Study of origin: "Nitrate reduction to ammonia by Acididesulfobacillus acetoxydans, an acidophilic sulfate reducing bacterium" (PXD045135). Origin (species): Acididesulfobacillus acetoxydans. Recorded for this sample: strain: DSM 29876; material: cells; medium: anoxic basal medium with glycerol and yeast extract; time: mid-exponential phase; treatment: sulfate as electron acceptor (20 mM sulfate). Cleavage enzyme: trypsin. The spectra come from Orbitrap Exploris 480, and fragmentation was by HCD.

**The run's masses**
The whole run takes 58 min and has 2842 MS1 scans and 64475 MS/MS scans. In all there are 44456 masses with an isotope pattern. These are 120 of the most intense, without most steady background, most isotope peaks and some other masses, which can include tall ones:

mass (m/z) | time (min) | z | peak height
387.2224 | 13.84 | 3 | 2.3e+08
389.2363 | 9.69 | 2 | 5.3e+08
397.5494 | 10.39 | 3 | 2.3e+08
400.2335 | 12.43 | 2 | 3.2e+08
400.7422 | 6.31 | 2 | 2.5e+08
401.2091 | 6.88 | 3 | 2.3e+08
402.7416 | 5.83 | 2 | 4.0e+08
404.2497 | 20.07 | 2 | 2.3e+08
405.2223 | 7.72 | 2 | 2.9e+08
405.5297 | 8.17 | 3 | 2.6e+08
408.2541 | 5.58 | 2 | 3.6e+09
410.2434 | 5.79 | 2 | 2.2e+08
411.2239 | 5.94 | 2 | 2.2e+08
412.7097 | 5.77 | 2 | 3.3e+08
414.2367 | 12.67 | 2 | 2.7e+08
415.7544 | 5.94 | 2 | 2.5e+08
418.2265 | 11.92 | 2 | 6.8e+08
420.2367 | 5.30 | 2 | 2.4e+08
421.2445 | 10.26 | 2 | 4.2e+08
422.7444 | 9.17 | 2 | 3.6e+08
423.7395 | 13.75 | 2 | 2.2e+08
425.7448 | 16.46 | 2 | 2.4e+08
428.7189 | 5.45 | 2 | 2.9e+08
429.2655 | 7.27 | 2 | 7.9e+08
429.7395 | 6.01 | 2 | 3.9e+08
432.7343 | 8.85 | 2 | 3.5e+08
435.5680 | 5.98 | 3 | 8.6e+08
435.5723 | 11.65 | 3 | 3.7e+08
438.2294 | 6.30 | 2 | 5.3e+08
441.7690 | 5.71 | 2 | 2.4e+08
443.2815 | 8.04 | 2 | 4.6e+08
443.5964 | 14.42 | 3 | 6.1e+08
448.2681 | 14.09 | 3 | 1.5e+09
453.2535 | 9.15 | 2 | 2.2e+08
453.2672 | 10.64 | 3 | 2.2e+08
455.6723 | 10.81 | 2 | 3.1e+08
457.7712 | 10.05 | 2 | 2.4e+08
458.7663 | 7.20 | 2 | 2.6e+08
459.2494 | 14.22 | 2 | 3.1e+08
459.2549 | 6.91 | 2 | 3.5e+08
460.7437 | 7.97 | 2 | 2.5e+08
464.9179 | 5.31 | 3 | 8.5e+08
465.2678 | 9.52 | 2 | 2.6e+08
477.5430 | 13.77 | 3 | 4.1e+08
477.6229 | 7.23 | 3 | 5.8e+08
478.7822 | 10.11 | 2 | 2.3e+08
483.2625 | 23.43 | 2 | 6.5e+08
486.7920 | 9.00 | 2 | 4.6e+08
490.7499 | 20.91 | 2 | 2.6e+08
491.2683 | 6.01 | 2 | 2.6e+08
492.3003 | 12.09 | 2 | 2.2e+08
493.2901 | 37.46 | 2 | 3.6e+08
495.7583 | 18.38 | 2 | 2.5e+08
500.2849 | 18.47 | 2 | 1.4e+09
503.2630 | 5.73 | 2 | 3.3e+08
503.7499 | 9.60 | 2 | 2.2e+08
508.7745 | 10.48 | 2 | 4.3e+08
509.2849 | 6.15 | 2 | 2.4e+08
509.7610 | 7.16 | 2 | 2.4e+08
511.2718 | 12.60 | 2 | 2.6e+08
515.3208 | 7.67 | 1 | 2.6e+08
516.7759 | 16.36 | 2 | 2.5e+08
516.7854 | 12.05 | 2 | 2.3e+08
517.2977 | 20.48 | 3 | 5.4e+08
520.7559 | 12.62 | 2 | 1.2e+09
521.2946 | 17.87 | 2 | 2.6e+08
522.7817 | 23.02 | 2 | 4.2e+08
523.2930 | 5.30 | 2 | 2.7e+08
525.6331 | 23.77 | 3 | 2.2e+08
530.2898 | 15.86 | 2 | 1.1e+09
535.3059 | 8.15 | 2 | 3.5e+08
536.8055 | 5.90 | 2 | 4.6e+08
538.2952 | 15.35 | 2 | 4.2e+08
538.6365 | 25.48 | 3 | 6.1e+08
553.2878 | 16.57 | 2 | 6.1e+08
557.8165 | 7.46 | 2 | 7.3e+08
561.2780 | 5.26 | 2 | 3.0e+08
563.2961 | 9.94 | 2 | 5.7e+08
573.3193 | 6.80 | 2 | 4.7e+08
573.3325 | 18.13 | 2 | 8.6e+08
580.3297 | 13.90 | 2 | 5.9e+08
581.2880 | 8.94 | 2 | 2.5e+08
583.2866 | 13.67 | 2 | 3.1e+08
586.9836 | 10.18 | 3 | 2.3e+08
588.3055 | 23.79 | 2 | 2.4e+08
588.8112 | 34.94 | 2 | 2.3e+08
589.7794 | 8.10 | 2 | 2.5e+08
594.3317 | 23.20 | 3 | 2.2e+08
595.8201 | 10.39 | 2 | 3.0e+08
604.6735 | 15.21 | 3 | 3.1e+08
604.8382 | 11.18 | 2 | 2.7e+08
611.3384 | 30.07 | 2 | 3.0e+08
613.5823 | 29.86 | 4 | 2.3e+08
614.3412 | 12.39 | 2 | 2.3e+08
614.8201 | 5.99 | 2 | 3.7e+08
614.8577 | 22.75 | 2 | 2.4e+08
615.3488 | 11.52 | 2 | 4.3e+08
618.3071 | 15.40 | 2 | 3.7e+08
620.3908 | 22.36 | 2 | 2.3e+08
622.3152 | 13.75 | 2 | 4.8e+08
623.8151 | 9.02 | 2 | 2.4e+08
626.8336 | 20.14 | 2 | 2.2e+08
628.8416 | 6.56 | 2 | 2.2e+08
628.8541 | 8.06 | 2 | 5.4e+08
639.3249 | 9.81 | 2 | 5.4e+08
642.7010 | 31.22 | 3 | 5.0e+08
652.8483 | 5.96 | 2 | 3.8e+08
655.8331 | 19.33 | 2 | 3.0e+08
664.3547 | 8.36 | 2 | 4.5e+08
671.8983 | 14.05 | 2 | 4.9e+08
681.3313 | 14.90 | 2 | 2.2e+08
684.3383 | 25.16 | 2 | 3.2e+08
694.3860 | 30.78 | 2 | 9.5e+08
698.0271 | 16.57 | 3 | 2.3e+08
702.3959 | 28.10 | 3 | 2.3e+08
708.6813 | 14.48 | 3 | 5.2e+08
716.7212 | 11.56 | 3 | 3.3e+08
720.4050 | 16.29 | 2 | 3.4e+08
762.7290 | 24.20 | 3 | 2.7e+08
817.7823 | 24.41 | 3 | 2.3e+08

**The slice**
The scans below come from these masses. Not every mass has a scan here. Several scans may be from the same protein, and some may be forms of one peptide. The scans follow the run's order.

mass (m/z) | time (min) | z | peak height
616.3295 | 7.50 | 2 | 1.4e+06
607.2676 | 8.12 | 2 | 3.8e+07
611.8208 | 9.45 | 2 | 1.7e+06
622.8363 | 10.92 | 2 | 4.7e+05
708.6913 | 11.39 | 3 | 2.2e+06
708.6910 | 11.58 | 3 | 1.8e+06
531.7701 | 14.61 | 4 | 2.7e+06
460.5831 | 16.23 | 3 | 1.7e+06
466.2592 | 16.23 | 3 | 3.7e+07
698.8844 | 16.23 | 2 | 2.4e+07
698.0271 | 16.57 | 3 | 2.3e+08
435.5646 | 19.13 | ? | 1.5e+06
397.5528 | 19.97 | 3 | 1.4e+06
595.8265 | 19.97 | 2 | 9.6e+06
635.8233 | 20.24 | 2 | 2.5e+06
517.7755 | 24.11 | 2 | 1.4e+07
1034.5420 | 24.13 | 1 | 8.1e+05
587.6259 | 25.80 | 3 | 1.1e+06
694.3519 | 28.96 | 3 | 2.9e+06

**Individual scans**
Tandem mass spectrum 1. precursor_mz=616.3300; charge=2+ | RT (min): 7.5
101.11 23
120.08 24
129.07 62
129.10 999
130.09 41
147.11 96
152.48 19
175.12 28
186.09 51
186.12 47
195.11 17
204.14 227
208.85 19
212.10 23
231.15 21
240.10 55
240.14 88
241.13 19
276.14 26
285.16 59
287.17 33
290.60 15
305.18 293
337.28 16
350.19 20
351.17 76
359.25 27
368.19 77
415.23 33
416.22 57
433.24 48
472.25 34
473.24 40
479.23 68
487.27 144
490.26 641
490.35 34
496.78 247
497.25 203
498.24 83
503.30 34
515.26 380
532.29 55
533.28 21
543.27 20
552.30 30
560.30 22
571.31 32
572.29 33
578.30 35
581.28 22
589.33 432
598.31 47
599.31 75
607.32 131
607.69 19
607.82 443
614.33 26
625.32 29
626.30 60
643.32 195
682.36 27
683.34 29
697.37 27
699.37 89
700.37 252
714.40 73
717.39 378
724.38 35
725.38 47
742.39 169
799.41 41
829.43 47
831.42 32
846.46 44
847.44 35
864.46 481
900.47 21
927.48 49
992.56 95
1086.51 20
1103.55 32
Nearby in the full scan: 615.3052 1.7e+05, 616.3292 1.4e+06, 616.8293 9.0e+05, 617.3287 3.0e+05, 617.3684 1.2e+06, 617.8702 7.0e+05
Sequences that fit: {"(pyro)-EQKFQVGQTGK": "favoured"}
From: Electron transfer flavoprotein subunit alpha (DEACI_0460, A0A8S0WVS4), if the peptide is right
Fragment matches: 101.11 (imm(K)) | 120.08 (imm(F)) | 129.10 (y_1-H2O) | 130.09 (y_1-NH3) | 147.11 (y_1) | 186.09 (int GQ) | 186.12 (y_2-H2O) | 204.14 (y_2) | 212.10 (a_2) | 240.10 (b_2) | 276.14 (int FQ) | 285.16 (int QVG) | 287.17 (y_3-H2O) | 305.18 (y_3) | 350.19 (b_3-H2O) | 351.17 (b_3-NH3) | 368.19 (b_3) | 415.23 (y_4-H2O) | 416.22 (y_4-NH3) | 433.24 (y_4) | 472.25 (y_5-H2O) | 473.24 (y_5-NH3) | 487.27 (a_4) | 490.26 (y_5) | 496.78 (y_9++) | 497.25 (b_4-H2O) | 498.24 (b_4-NH3) | 503.30 (int KFQV) | 515.26 (b_4) | 532.29 (int QKFQ) | 543.27 (b_10++) | 552.30 (y_10-NH3++) | 589.33 (y_6) | 607.32 (precursor-H2O++) | 607.82 (precursor-NH3++) | 625.32 (b_5-H2O) | 626.30 (b_5-NH3) | 643.32 (b_5) | 700.37 (y_7-NH3) | 714.40 (a_6) | 717.39 (y_7) | 724.38 (b_6-H2O) | 742.39 (b_6) | 799.41 (b_7) | 846.46 (y_8-H2O) | 847.44 (y_8-NH3) | 864.46 (y_8) | 927.48 (b_8) | 992.56 (y_9)

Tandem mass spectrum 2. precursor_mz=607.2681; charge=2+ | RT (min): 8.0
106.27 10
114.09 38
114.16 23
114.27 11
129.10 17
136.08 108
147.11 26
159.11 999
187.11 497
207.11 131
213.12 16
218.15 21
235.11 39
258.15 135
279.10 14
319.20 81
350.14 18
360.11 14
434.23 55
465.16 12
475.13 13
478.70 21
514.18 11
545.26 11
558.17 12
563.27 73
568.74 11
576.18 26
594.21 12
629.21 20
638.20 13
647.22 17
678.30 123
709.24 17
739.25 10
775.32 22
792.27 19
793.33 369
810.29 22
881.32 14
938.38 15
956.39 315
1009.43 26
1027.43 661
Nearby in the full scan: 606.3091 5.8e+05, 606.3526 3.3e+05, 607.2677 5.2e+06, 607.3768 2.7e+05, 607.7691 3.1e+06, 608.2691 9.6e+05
Sequences that fit: {"SVAYDDEDTAK": "secure"}
From: RNAP delta factor (DEACI_0385, A0A8S0W1R3)
Fragment matches: 129.10 (y_1-H2O) | 136.08 (imm(Y)) | 147.11 (y_1) | 159.11 (a_2) | 187.11 (b_2) | 207.11 (int AY-CO) | 218.15 (y_2) | 235.11 (int AY) | 258.15 (b_3) | 279.10 (int YD) | 319.20 (y_3) | 350.14 (int AYD) | 360.11 (int DDE) | 434.23 (y_4) | 465.16 (int AYDD) | 475.13 (int DDED) | 478.70 (y_8++) | 545.26 (y_5-H2O) | 563.27 (y_5) | 678.30 (y_6) | 775.32 (y_7-H2O) | 793.33 (y_7) | 938.38 (y_8-H2O) | 956.39 (y_8) | 1027.43 (y_9)

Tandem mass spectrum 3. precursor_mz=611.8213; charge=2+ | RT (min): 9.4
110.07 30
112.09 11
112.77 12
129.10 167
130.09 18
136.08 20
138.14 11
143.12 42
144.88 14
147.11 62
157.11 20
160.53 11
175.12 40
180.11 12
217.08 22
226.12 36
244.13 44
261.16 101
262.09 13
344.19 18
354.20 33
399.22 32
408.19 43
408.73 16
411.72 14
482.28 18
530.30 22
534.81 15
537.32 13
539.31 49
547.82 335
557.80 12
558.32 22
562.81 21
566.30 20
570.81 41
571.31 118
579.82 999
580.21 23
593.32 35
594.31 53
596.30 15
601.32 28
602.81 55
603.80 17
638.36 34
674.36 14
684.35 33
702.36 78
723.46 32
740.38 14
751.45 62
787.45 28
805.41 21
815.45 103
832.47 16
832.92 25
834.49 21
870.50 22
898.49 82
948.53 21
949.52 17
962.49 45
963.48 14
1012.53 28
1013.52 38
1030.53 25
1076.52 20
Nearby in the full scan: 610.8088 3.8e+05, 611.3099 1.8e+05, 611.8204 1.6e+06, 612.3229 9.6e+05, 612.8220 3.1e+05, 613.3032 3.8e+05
Sequences that fit: {"RM(ox)PSITLM(ox)NK": "secure"}
From: RNAP delta factor (DEACI_0385, A0A8S0W1R3)
Fragment matches: 112.09 (imm(R-NH3)) | 129.10 (y_1-H2O) | 130.09 (y_1-NH3) | 147.11 (y_1) | 244.13 (y_2-NH3) | 261.16 (y_2) | 344.19 (y_3-CH4SO) | 399.22 (b_7-H2O++) | 408.19 (y_3) | 537.32 (b_5-CH4SO) | 558.32 (y_5-CH4SO) | 579.82 (precursor-CH4SO++) | 601.32 (b_5) | 602.81 (precursor-H2O++) | 638.36 (b_6-CH4SO) | 674.36 (a_6) | 684.35 (b_6-H2O) | 702.36 (b_6) | 751.45 (b_7-CH4SO) | 787.45 (a_7) | 805.41 (y_7-NH3) | 815.45 (b_7) | 898.49 (b_8-CH4SO) | 962.49 (b_8) | 1012.53 (b_9-CH4SO) | 1076.52 (b_9)

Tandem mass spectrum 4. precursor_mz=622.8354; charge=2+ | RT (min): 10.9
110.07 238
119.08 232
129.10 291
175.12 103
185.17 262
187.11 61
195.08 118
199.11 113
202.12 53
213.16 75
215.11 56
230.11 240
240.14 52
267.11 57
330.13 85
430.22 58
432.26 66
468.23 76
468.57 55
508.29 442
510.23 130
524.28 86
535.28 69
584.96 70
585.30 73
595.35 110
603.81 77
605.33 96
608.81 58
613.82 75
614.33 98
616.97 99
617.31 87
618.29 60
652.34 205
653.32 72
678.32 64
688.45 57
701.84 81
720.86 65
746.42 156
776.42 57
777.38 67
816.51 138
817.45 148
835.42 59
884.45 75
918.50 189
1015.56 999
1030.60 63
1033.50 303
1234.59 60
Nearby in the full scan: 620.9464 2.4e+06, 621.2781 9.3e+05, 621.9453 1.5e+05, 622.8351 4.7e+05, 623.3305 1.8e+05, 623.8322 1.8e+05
Sequences that fit: {"TQPTASQVGLSR": "secure"}
From: Phosphoribosyl transferase domain protein (DEACI_0337, A0A8S0X322)
Fragment matches: 175.12 (y_1) | 202.12 (a_2) | 230.11 (b_2) | 432.26 (y_4) | 508.29 (y_10++) | 613.82 (precursor-H2O++) | 614.33 (precursor-NH3++) | 746.42 (y_7) | 817.45 (y_8) | 918.50 (y_9) | 1015.56 (y_10)

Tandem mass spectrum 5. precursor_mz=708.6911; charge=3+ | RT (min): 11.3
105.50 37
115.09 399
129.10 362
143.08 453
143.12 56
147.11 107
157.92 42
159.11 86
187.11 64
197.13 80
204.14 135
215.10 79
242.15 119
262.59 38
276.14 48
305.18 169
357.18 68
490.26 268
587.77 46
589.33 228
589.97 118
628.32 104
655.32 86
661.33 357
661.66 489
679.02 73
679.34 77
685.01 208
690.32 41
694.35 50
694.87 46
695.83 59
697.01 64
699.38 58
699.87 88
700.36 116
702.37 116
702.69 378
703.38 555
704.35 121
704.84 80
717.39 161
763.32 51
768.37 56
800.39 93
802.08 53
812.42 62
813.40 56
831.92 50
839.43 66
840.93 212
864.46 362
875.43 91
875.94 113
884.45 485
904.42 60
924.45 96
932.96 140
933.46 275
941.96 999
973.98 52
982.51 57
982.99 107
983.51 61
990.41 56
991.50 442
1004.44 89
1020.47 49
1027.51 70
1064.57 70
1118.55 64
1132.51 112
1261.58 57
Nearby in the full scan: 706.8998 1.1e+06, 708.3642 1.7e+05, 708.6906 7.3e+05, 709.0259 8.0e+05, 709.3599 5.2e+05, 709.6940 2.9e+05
Sequences that fit: {"AAVDSGW(diox)REQKFQVGQTGK": "probable"}
From: Electron transfer flavoprotein subunit alpha (DEACI_0460, A0A8S0WVS4)
Fragment matches: 115.09 (a_2) | 129.10 (y_1-H2O) | 143.08 (b_2) | 147.11 (y_1) | 187.11 (y_2-NH3) | 204.14 (y_2) | 215.10 (int VD) | 242.15 (b_3) | 276.14 (int FQ) | 305.18 (y_3) | 357.18 (b_4) | 490.26 (y_5) | 589.33 (y_6) | 661.33 (y_17+++) | 661.66 (y_17+++ 13C) | 694.87 (y_12-NH3++) | 695.83 (b_12-NH3++) | 699.38 (y_7-H2O) | 700.36 (y_7-NH3) | 702.69 (precursor-H2O+++) | 703.38 (y_12++) | 717.39 (y_7) | 768.37 (b_13++) | 812.42 (y_13++) | 840.93 (y_14++) | 864.46 (y_8) | 884.45 (y_15++) | 932.96 (y_16-H2O++) | 933.46 (y_16-NH3++) | 941.96 (y_16++) | 982.99 (y_17-NH3++) | 991.50 (y_17++) | 1004.44 (b_9) | 1132.51 (b_10)

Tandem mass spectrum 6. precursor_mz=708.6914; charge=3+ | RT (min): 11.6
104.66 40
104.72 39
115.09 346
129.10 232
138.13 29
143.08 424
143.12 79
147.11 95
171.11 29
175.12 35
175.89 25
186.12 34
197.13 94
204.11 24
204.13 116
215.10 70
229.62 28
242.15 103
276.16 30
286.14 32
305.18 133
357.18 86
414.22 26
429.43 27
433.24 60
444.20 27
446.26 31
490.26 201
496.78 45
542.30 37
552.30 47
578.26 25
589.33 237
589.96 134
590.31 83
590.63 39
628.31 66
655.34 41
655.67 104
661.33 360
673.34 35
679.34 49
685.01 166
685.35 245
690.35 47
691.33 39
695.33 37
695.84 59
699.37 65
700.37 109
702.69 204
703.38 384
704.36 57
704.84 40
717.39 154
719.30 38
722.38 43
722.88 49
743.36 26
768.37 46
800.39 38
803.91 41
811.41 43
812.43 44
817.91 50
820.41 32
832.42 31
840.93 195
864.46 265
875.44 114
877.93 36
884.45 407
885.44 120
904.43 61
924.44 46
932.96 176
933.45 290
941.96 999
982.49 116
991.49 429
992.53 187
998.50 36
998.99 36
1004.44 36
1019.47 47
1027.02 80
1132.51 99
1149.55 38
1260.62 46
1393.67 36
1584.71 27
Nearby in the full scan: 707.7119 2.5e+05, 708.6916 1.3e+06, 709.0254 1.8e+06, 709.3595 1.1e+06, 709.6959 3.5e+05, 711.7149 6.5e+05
The same precursor as scan 5 and at about the same time. The peaks in common include that scan's y_8, y_12++, y_13++, y_14++, y_15++, y_16++, y_17++ and y_17+++.
Sequences that fit: {"AAVDSGW(diox)REQKFQVGQTGK": "probable"}
From: Electron transfer flavoprotein subunit alpha (DEACI_0460, A0A8S0WVS4)
Fragment matches: 115.09 (a_2) | 129.10 (y_1-H2O) | 143.08 (b_2) | 143.12 (int AV-CO) | 147.11 (y_1) | 171.11 (int AV) | 186.12 (y_2-H2O) | 204.13 (y_2) | 215.10 (int VD) | 242.15 (b_3) | 286.14 (int AVD) | 305.18 (y_3) | 357.18 (b_4) | 433.24 (y_4) | 444.20 (b_5) | 490.26 (y_5) | 496.78 (y_9++) | 542.30 (int REQK) | 552.30 (y_10-NH3++) | 589.33 (y_6) | 628.31 (y_16+++) | 661.33 (y_17+++) | 685.01 (y_18+++) | 685.35 (y_18+++ 13C) | 695.33 (b_12-H2O++) | 699.37 (y_7-H2O) | 700.37 (y_7-NH3) | 702.69 (precursor-H2O+++) | 703.38 (y_12++) | 717.39 (y_7) | 719.30 (b_7) | 768.37 (b_13++) | 803.91 (y_13-NH3++) | 812.43 (y_13++) | 817.91 (b_14++) | 832.42 (y_14-NH3++) | 840.93 (y_14++) | 864.46 (y_8) | 875.44 (y_15-H2O++) | 884.45 (y_15++) | 932.96 (y_16-H2O++) | 933.45 (y_16-NH3++) | 941.96 (y_16++) | 982.49 (y_17-H2O++) | 991.49 (y_17++) | 1004.44 (b_9) | 1027.02 (y_18++) | 1132.51 (b_10) | 1260.62 (b_11)

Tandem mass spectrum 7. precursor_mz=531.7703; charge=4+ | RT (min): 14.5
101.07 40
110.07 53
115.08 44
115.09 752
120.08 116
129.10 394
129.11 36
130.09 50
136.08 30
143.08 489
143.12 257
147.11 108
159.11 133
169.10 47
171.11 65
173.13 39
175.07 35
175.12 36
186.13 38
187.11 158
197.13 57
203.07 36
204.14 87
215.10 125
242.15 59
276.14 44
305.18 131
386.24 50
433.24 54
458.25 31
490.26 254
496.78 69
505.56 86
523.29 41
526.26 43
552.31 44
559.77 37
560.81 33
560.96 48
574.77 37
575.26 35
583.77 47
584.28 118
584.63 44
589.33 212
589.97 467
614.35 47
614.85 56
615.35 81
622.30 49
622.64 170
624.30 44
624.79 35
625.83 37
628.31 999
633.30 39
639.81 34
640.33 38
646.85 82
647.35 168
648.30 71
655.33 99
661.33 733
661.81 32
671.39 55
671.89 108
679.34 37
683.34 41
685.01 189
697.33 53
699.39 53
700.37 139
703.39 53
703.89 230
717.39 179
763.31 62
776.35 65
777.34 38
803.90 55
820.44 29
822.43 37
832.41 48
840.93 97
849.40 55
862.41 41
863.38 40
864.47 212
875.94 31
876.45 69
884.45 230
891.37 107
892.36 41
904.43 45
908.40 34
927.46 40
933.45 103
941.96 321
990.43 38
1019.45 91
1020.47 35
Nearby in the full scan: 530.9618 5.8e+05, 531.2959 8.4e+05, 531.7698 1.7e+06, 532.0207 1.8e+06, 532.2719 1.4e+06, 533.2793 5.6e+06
Same neutral mass as scan 6, at another charge, but 3 min later. Shared peaks include that scan's y_9++, y_12++, y_14++, y_15++, y_16++, y_16+++, y_17+++ and y_18+++.
Sequences that fit: {"AAVDSGW(diox)REQKFQVGQTGK": "probable"}
From: Electron transfer flavoprotein subunit alpha (DEACI_0460, A0A8S0WVS4)
Fragment matches: 101.07 (imm(Q)) | 115.09 (a_2) | 120.08 (imm(F)) | 129.10 (y_1-H2O) | 129.11 (imm(R)) | 130.09 (y_1-NH3) | 143.08 (b_2) | 143.12 (int AV-CO) | 147.11 (y_1) | 171.11 (int AV) | 175.07 (int DS-CO) | 186.13 (y_2-H2O) | 187.11 (y_2-NH3) | 203.07 (int DS) | 204.14 (y_2) | 215.10 (int VD) | 242.15 (b_3) | 276.14 (int FQ) | 305.18 (y_3) | 433.24 (y_4) | 490.26 (y_5) | 496.78 (y_9++) | 560.81 (y_10++) | 560.96 (y_14+++) | 589.33 (y_6) | 589.97 (y_15+++) | 622.30 (b_11-NH3++) | 628.31 (y_16+++) | 661.33 (y_17+++) | 685.01 (y_18+++) | 700.37 (y_7-NH3) | 703.39 (y_12++) | 717.39 (y_7) | 803.90 (y_13-NH3++) | 832.41 (y_14-NH3++) | 840.93 (y_14++) | 864.47 (y_8) | 875.94 (y_15-NH3++) | 884.45 (y_15++) | 933.45 (y_16-NH3++) | 941.96 (y_16++)

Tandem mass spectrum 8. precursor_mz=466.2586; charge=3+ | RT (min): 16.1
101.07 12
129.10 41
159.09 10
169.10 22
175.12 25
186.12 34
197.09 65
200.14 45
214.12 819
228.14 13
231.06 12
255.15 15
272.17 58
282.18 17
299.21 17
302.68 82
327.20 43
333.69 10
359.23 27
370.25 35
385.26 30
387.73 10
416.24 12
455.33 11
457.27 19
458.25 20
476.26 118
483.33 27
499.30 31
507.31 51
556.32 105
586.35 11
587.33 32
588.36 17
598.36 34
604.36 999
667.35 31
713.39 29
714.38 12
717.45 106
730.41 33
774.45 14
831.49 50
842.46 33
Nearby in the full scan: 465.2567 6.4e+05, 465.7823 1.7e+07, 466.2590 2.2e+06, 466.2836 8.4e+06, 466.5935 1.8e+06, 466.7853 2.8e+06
Sequences that fit: {"KAGLLDDQGNLPR": "probable"}
From: Guanine/hypoxanthine permease PbuG (DEACI_0278, A0A8S0XD00)
Fragment matches: 101.07 (imm(Q)) | 175.12 (y_1) | 200.14 (b_2) | 255.15 (y_2-NH3) | 272.17 (y_2) | 370.25 (b_4) | 385.26 (y_3) | 455.33 (a_5) | 483.33 (b_5) | 499.30 (y_4) | 556.32 (y_5) | 598.36 (b_6) | 667.35 (y_6-NH3) | 713.39 (b_7)
Probably mixed in: VNIPGFRK [z=2] - 214.12 (b_2) | 327.20 (b_3) | 507.31 (y_4) | 604.36 (y_5) | 717.45 (y_6) | 831.49 (y_7)

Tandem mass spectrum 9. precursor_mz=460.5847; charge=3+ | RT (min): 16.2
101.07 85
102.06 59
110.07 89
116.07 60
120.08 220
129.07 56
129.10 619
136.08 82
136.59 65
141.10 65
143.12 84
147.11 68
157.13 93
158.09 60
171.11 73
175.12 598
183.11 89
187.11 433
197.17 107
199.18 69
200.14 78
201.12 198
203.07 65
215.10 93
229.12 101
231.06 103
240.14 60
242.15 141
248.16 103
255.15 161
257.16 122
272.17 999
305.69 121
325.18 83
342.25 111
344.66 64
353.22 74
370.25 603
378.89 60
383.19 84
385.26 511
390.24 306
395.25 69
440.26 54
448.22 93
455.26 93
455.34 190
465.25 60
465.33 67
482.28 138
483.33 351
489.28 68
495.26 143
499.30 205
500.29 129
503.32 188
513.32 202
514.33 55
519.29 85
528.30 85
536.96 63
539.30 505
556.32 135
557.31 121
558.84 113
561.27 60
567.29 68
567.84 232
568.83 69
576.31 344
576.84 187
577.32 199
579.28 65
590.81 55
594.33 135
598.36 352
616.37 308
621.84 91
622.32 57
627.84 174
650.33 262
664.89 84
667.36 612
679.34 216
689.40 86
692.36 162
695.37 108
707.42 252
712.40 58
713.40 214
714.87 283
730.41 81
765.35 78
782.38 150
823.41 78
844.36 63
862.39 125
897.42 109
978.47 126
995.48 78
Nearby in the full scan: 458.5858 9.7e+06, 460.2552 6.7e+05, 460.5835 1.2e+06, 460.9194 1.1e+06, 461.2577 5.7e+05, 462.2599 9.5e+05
Sequences that fit: no confident match

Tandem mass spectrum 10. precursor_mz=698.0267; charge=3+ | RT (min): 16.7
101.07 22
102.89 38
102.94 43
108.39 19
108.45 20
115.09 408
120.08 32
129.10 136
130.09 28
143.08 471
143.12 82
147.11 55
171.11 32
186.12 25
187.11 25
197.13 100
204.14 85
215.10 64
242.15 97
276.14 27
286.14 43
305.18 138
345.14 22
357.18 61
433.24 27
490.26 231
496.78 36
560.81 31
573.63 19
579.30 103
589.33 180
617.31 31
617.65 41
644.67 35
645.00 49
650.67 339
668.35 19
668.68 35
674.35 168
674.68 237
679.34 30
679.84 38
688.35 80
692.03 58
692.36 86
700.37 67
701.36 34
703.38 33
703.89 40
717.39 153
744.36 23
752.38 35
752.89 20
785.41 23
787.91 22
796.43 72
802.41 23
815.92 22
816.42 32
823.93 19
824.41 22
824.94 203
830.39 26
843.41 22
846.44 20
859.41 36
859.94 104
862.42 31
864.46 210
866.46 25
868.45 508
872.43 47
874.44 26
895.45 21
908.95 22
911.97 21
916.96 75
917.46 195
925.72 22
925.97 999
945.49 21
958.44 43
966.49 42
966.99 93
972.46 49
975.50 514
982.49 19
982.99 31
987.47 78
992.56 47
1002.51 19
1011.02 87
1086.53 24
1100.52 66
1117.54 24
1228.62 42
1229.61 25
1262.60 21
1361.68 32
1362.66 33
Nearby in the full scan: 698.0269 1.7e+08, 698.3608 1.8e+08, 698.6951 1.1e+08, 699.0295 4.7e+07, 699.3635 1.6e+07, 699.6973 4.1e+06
Relative to scan 5, the neutral mass is about 31.99 Da lighter. The peaks in common include that scan's y_1, y_2, y_3, y_5, y_6, y_7, y_8 and y_12++. Shifted by that mass, divided by the ion's charge: scan 5's b_9 to 972.46, b_10 to 1100.52, b_13++ to 752.38, y_13++ to 796.43, y_14++ to 824.94.
Sequences that fit: {"AAVDSGWREQKFQVGQTGK": "secure"}
From: Electron transfer flavoprotein subunit alpha (DEACI_0460, A0A8S0WVS4)
Fragment matches: 101.07 (imm(Q)) | 115.09 (a_2) | 120.08 (imm(F)) | 129.10 (y_1-H2O) | 130.09 (y_1-NH3) | 143.08 (b_2) | 143.12 (int AV-CO) | 147.11 (y_1) | 171.11 (int AV) | 186.12 (y_2-H2O) | 187.11 (y_2-NH3) | 204.14 (y_2) | 215.10 (int VD) | 242.15 (b_3) | 276.14 (int FQ) | 286.14 (int AVD) | 305.18 (y_3) | 357.18 (b_4) | 433.24 (y_4) | 490.26 (y_5) | 496.78 (y_9++) | 560.81 (y_10++) | 589.33 (y_6) | 617.65 (y_16+++) | 650.67 (y_17+++) | 674.35 (y_18+++) | 674.68 (y_18+++ 13C) | 679.34 (b_12-H2O++) | 679.84 (b_12-NH3++) | 688.35 (b_12++) | 692.03 (precursor-H2O+++) | 692.36 (precursor-NH3+++) | 700.37 (y_7-NH3) | 703.38 (y_12++) | 703.89 (y_12++ 13C) | 717.39 (y_7) | 752.38 (b_13++) | 787.91 (y_13-NH3++) | 796.43 (y_13++) | 816.42 (y_14-NH3++) | 824.94 (y_14++) | 843.41 (b_8) | 859.94 (y_15-NH3++) | 864.46 (y_8) | 868.45 (y_15++) | 916.96 (y_16-H2O++) | 917.46 (y_16-NH3++) | 925.97 (y_16++) | 966.49 (y_17-H2O++) | 966.99 (y_17-NH3++) | 972.46 (b_9) | 975.50 (y_17++) | 992.56 (y_9) | 1002.51 (y_18-NH3++) | 1011.02 (y_18++) | 1100.52 (b_10) | 1228.62 (b_11)

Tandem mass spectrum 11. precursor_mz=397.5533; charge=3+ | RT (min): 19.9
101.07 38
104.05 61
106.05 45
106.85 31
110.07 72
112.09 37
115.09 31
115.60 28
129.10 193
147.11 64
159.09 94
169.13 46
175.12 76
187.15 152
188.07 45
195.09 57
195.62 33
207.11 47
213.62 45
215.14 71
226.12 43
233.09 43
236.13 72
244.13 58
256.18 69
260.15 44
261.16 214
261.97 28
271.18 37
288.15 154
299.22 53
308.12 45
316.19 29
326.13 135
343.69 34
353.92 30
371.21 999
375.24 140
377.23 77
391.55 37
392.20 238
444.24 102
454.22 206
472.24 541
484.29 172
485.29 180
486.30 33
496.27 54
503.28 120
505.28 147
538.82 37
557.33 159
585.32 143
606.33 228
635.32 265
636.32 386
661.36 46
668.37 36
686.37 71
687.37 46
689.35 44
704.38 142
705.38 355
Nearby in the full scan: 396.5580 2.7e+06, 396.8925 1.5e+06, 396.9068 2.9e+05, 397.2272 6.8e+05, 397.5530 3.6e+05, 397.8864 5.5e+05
Sequences that fit: {"RMPSITLMNK": "secure"}
From: RNAP delta factor (DEACI_0385, A0A8S0W1R3)
Fragment matches: 104.05 (imm(M)) | 112.09 (imm(R-NH3)) | 129.10 (y_1-H2O) | 147.11 (y_1) | 244.13 (y_2-NH3) | 260.15 (a_2) | 261.16 (y_2) | 288.15 (b_2) | 343.69 (b_6++) | 391.55 (precursor-H2O+++) | 392.20 (y_3) | 444.24 (a_4) | 454.22 (b_4-H2O) | 472.24 (b_4) | 505.28 (y_4) | 585.32 (b_5) | 606.33 (y_5) | 668.37 (b_6-H2O) | 686.37 (b_6)

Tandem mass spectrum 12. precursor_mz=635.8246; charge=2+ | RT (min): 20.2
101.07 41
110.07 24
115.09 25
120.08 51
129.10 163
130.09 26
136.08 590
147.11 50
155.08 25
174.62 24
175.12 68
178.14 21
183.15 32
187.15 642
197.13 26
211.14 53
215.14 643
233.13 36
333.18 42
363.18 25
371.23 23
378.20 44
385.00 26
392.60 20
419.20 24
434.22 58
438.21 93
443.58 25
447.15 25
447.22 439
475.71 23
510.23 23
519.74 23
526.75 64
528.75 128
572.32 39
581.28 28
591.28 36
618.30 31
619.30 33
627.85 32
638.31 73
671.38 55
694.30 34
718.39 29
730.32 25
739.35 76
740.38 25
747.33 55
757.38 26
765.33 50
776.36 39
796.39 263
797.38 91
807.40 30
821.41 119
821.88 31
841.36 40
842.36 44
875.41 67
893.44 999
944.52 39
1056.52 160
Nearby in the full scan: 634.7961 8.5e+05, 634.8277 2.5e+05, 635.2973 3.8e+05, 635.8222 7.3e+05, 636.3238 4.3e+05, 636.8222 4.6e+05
Sequences that fit: {"TLYPGTGFASEK": "secure"}
From: Histone deacetylase 14 (DEACI_2605, A0A8S0WPI0)
Fragment matches: 120.08 (imm(F)) | 129.10 (y_1-H2O) | 130.09 (y_1-NH3) | 136.08 (imm(Y)) | 147.11 (y_1) | 155.08 (int PG) | 187.15 (a_2) | 197.13 (b_2-H2O) | 215.14 (b_2) | 363.18 (y_3) | 378.20 (b_3) | 434.22 (y_4) | 438.21 (y_9-H2O++) | 447.22 (y_9++) | 519.74 (y_10-H2O++) | 528.75 (y_10++) | 581.28 (y_5) | 638.31 (y_6) | 739.35 (y_7) | 796.39 (y_8) | 875.41 (y_9-H2O) | 893.44 (y_9) | 1056.52 (y_10)

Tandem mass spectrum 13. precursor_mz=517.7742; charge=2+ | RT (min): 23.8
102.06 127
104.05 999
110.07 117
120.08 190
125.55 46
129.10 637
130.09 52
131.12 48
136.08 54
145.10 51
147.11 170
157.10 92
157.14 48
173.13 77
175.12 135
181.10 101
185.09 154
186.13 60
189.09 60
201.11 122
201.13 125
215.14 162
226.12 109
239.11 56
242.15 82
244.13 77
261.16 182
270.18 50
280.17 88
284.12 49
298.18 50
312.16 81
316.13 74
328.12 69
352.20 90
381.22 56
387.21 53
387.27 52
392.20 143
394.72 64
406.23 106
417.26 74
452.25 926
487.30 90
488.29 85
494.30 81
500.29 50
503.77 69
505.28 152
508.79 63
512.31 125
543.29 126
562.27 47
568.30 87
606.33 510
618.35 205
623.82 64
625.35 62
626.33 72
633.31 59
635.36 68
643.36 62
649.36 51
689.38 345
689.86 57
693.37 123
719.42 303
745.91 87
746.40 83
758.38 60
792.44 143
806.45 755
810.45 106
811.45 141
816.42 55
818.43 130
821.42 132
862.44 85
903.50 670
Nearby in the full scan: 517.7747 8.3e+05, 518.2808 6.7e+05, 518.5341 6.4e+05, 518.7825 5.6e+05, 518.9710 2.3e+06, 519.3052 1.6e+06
Relative to scan 11, this peptide measures about 156.10 Da lighter. Shared peaks include that scan's y_1, y_2, y_3, y_4 and y_5. Shifted by that mass: that scan's b_4 to 316.13 (b_3 here).
Sequences that fit: {"MPSITLMNK": "secure"}
From: RNAP delta factor (DEACI_0385, A0A8S0W1R3)
Fragment matches: 104.05 (imm(M)) | 129.10 (y_1-H2O) | 130.09 (y_1-NH3) | 147.11 (y_1) | 157.10 (int PS-CO) | 173.13 (int SI-CO) | 185.09 (int PS) | 201.11 (a_2) | 201.13 (int SI) | 215.14 (int IT) | 244.13 (y_2-NH3) | 261.16 (y_2) | 280.17 (int PSI-H2O) | 298.18 (int PSI) | 316.13 (b_3) | 392.20 (y_3) | 394.72 (y_7-H2O++) | 452.25 (y_8++) | 505.28 (y_4) | 606.33 (y_5) | 625.35 (b_6-H2O) | 643.36 (b_6) | 719.42 (y_6) | 806.45 (y_7) | 903.50 (y_8)

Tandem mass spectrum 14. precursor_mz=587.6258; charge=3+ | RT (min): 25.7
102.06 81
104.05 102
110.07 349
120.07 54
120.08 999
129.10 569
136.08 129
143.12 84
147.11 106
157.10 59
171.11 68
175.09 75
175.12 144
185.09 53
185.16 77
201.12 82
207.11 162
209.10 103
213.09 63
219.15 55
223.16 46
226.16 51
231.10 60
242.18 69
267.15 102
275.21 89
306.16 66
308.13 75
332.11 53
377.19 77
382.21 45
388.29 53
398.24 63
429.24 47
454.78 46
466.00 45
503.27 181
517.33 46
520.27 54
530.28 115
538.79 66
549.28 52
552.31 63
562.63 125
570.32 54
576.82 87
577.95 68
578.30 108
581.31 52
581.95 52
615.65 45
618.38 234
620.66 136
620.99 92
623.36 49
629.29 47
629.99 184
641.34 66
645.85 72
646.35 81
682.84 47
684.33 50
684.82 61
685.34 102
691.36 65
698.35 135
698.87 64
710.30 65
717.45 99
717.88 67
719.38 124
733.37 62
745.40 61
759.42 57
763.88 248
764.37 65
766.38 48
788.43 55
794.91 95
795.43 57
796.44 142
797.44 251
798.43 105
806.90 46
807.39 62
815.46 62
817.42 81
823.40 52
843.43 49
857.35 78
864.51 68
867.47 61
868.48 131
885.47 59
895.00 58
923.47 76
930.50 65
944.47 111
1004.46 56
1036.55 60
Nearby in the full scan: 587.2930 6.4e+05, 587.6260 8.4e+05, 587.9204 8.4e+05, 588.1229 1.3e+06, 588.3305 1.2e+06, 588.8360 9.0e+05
Sequences that fit: {"SFMNELVAHATNDRR": "probable"}
From: Magnesium chelatase/cobaltochelatase (DEACI_4052, A0A8S0WA82)
Fragment matches: 102.06 (imm(E)) | 104.05 (imm(M)) | 110.07 (imm(H)) | 120.08 (imm(F)) | 175.12 (y_1) | 207.11 (a_2) | 520.27 (y_9++) | 576.82 (y_10++) | 581.95 (precursor-NH3+++) | 641.34 (y_11++) | 698.35 (y_12++) | 763.88 (y_13++)

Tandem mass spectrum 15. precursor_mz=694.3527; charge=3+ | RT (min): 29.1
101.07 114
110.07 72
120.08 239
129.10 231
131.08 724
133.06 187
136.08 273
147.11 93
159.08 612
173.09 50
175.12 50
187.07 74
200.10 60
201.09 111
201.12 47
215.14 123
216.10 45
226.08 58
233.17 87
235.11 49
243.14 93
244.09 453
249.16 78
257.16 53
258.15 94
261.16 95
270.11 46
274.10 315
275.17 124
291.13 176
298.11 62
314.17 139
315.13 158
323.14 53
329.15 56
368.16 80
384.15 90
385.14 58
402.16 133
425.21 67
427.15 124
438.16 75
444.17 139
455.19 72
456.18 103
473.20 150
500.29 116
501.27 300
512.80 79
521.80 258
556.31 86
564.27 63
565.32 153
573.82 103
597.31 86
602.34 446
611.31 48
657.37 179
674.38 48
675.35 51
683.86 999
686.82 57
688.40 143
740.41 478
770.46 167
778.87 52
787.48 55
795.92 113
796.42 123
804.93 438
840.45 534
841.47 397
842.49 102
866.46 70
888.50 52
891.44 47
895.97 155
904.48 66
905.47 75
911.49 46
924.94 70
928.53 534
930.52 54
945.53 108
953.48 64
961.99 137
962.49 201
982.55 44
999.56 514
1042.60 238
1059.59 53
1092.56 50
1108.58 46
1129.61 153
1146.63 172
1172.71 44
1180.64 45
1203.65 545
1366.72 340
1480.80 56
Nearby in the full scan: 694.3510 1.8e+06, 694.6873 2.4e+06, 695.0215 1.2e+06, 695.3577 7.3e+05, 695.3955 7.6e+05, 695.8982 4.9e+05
Sequences that fit: {"SADQAEIYGFASALRPEQK": "secure"}
From: Protein FdrA (DEACI_1599, A0A8S0XB95)
Fragment matches: 101.07 (imm(Q)) | 120.08 (imm(F)) | 129.10 (y_1-H2O) | 131.08 (a_2) | 136.08 (imm(Y)) | 147.11 (y_1) | 159.08 (b_2) | 173.09 (int AE-CO) | 187.07 (int AD) | 200.10 (int QA) | 201.09 (int AE) | 215.14 (int EI-CO) | 216.10 (int DQ-CO) | 243.14 (int EI) | 244.09 (int DQ) | 257.16 (y_2-H2O) | 258.15 (y_2-NH3) | 274.10 (b_3) | 275.17 (y_2) | 314.17 (int AEI) | 315.13 (int ADQ) | 329.15 (int QAE) | 368.16 (int YGF) | 384.15 (b_4-H2O) | 385.14 (b_4-NH3) | 402.16 (b_4) | 444.17 (int DQAE) | 455.19 (b_5-H2O) | 456.18 (b_5-NH3) | 473.20 (b_5) | 500.29 (y_9++) | 501.27 (y_4) | 573.82 (y_10++) | 602.34 (y_11++) | 657.37 (y_5) | 675.35 (y_12-NH3++) | 683.86 (y_12++) | 740.41 (y_13++) | 770.46 (y_6) | 795.92 (y_14-H2O++) | 796.42 (y_14-NH3++) | 804.93 (y_14++) | 840.45 (y_15++) | 895.97 (y_16-NH3++) | 904.48 (y_16++) | 928.53 (y_8) | 953.48 (y_17-NH3++) | 961.99 (y_17++) | 962.49 (y_17++ 13C) | 999.56 (y_9) | 1129.61 (y_10-NH3) | 1146.63 (y_10) | 1203.65 (y_11) | 1366.72 (y_12)

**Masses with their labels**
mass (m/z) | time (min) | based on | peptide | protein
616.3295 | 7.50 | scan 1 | (pyro)-EQKFQVGQTGK (uncertain) | Electron transfer flavoprotein subunit alpha (A0A8S0WVS4), if the peptide is right
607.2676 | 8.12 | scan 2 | SVAYDDEDTAK | RNAP delta factor (A0A8S0W1R3)
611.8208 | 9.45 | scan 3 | RM(ox)PSITLM(ox)NK | RNAP delta factor (A0A8S0W1R3)
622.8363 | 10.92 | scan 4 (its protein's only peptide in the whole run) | TQPTASQVGLSR | Phosphoribosyl transferase domain protein (A0A8S0X322) (rests on one peptide)
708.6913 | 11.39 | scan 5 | AAVDSGW(diox)REQKFQVGQTGK | Electron transfer flavoprotein subunit alpha (A0A8S0WVS4)
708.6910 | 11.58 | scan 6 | AAVDSGW(diox)REQKFQVGQTGK | Electron transfer flavoprotein subunit alpha (A0A8S0WVS4)
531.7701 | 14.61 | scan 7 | AAVDSGW(diox)REQKFQVGQTGK | Electron transfer flavoprotein subunit alpha (A0A8S0WVS4)
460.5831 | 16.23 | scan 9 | no label | -
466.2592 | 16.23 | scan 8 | KAGLLDDQGNLPR | Guanine/hypoxanthine permease PbuG (A0A8S0XD00)
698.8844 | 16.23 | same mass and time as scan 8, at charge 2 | KAGLLDDQGNLPR | Guanine/hypoxanthine permease PbuG (A0A8S0XD00)
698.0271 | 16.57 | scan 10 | AAVDSGWREQKFQVGQTGK | Electron transfer flavoprotein subunit alpha (A0A8S0WVS4)
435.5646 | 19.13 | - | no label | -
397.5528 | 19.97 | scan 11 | RMPSITLMNK | RNAP delta factor (A0A8S0W1R3)
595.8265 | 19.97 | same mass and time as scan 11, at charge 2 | RMPSITLMNK | RNAP delta factor (A0A8S0W1R3)
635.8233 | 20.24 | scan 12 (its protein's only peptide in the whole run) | TLYPGTGFASEK | Histone deacetylase 14 (A0A8S0WPI0) (rests on one peptide)
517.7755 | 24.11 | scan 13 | MPSITLMNK | RNAP delta factor (A0A8S0W1R3)
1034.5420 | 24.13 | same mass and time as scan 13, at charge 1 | MPSITLMNK | RNAP delta factor (A0A8S0W1R3)
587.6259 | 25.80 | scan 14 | SFMNELVAHATNDRR | Magnesium chelatase/cobaltochelatase (A0A8S0WA82)
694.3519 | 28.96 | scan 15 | SADQAEIYGFASALRPEQK | Protein FdrA (A0A8S0XB95)

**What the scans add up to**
- Scans 2, 3, 11 and 13: 3 peptides of RNAP delta factor (DEACI_0385, A0A8S0W1R3). These scans cover residues 83-103 of its 160 residues.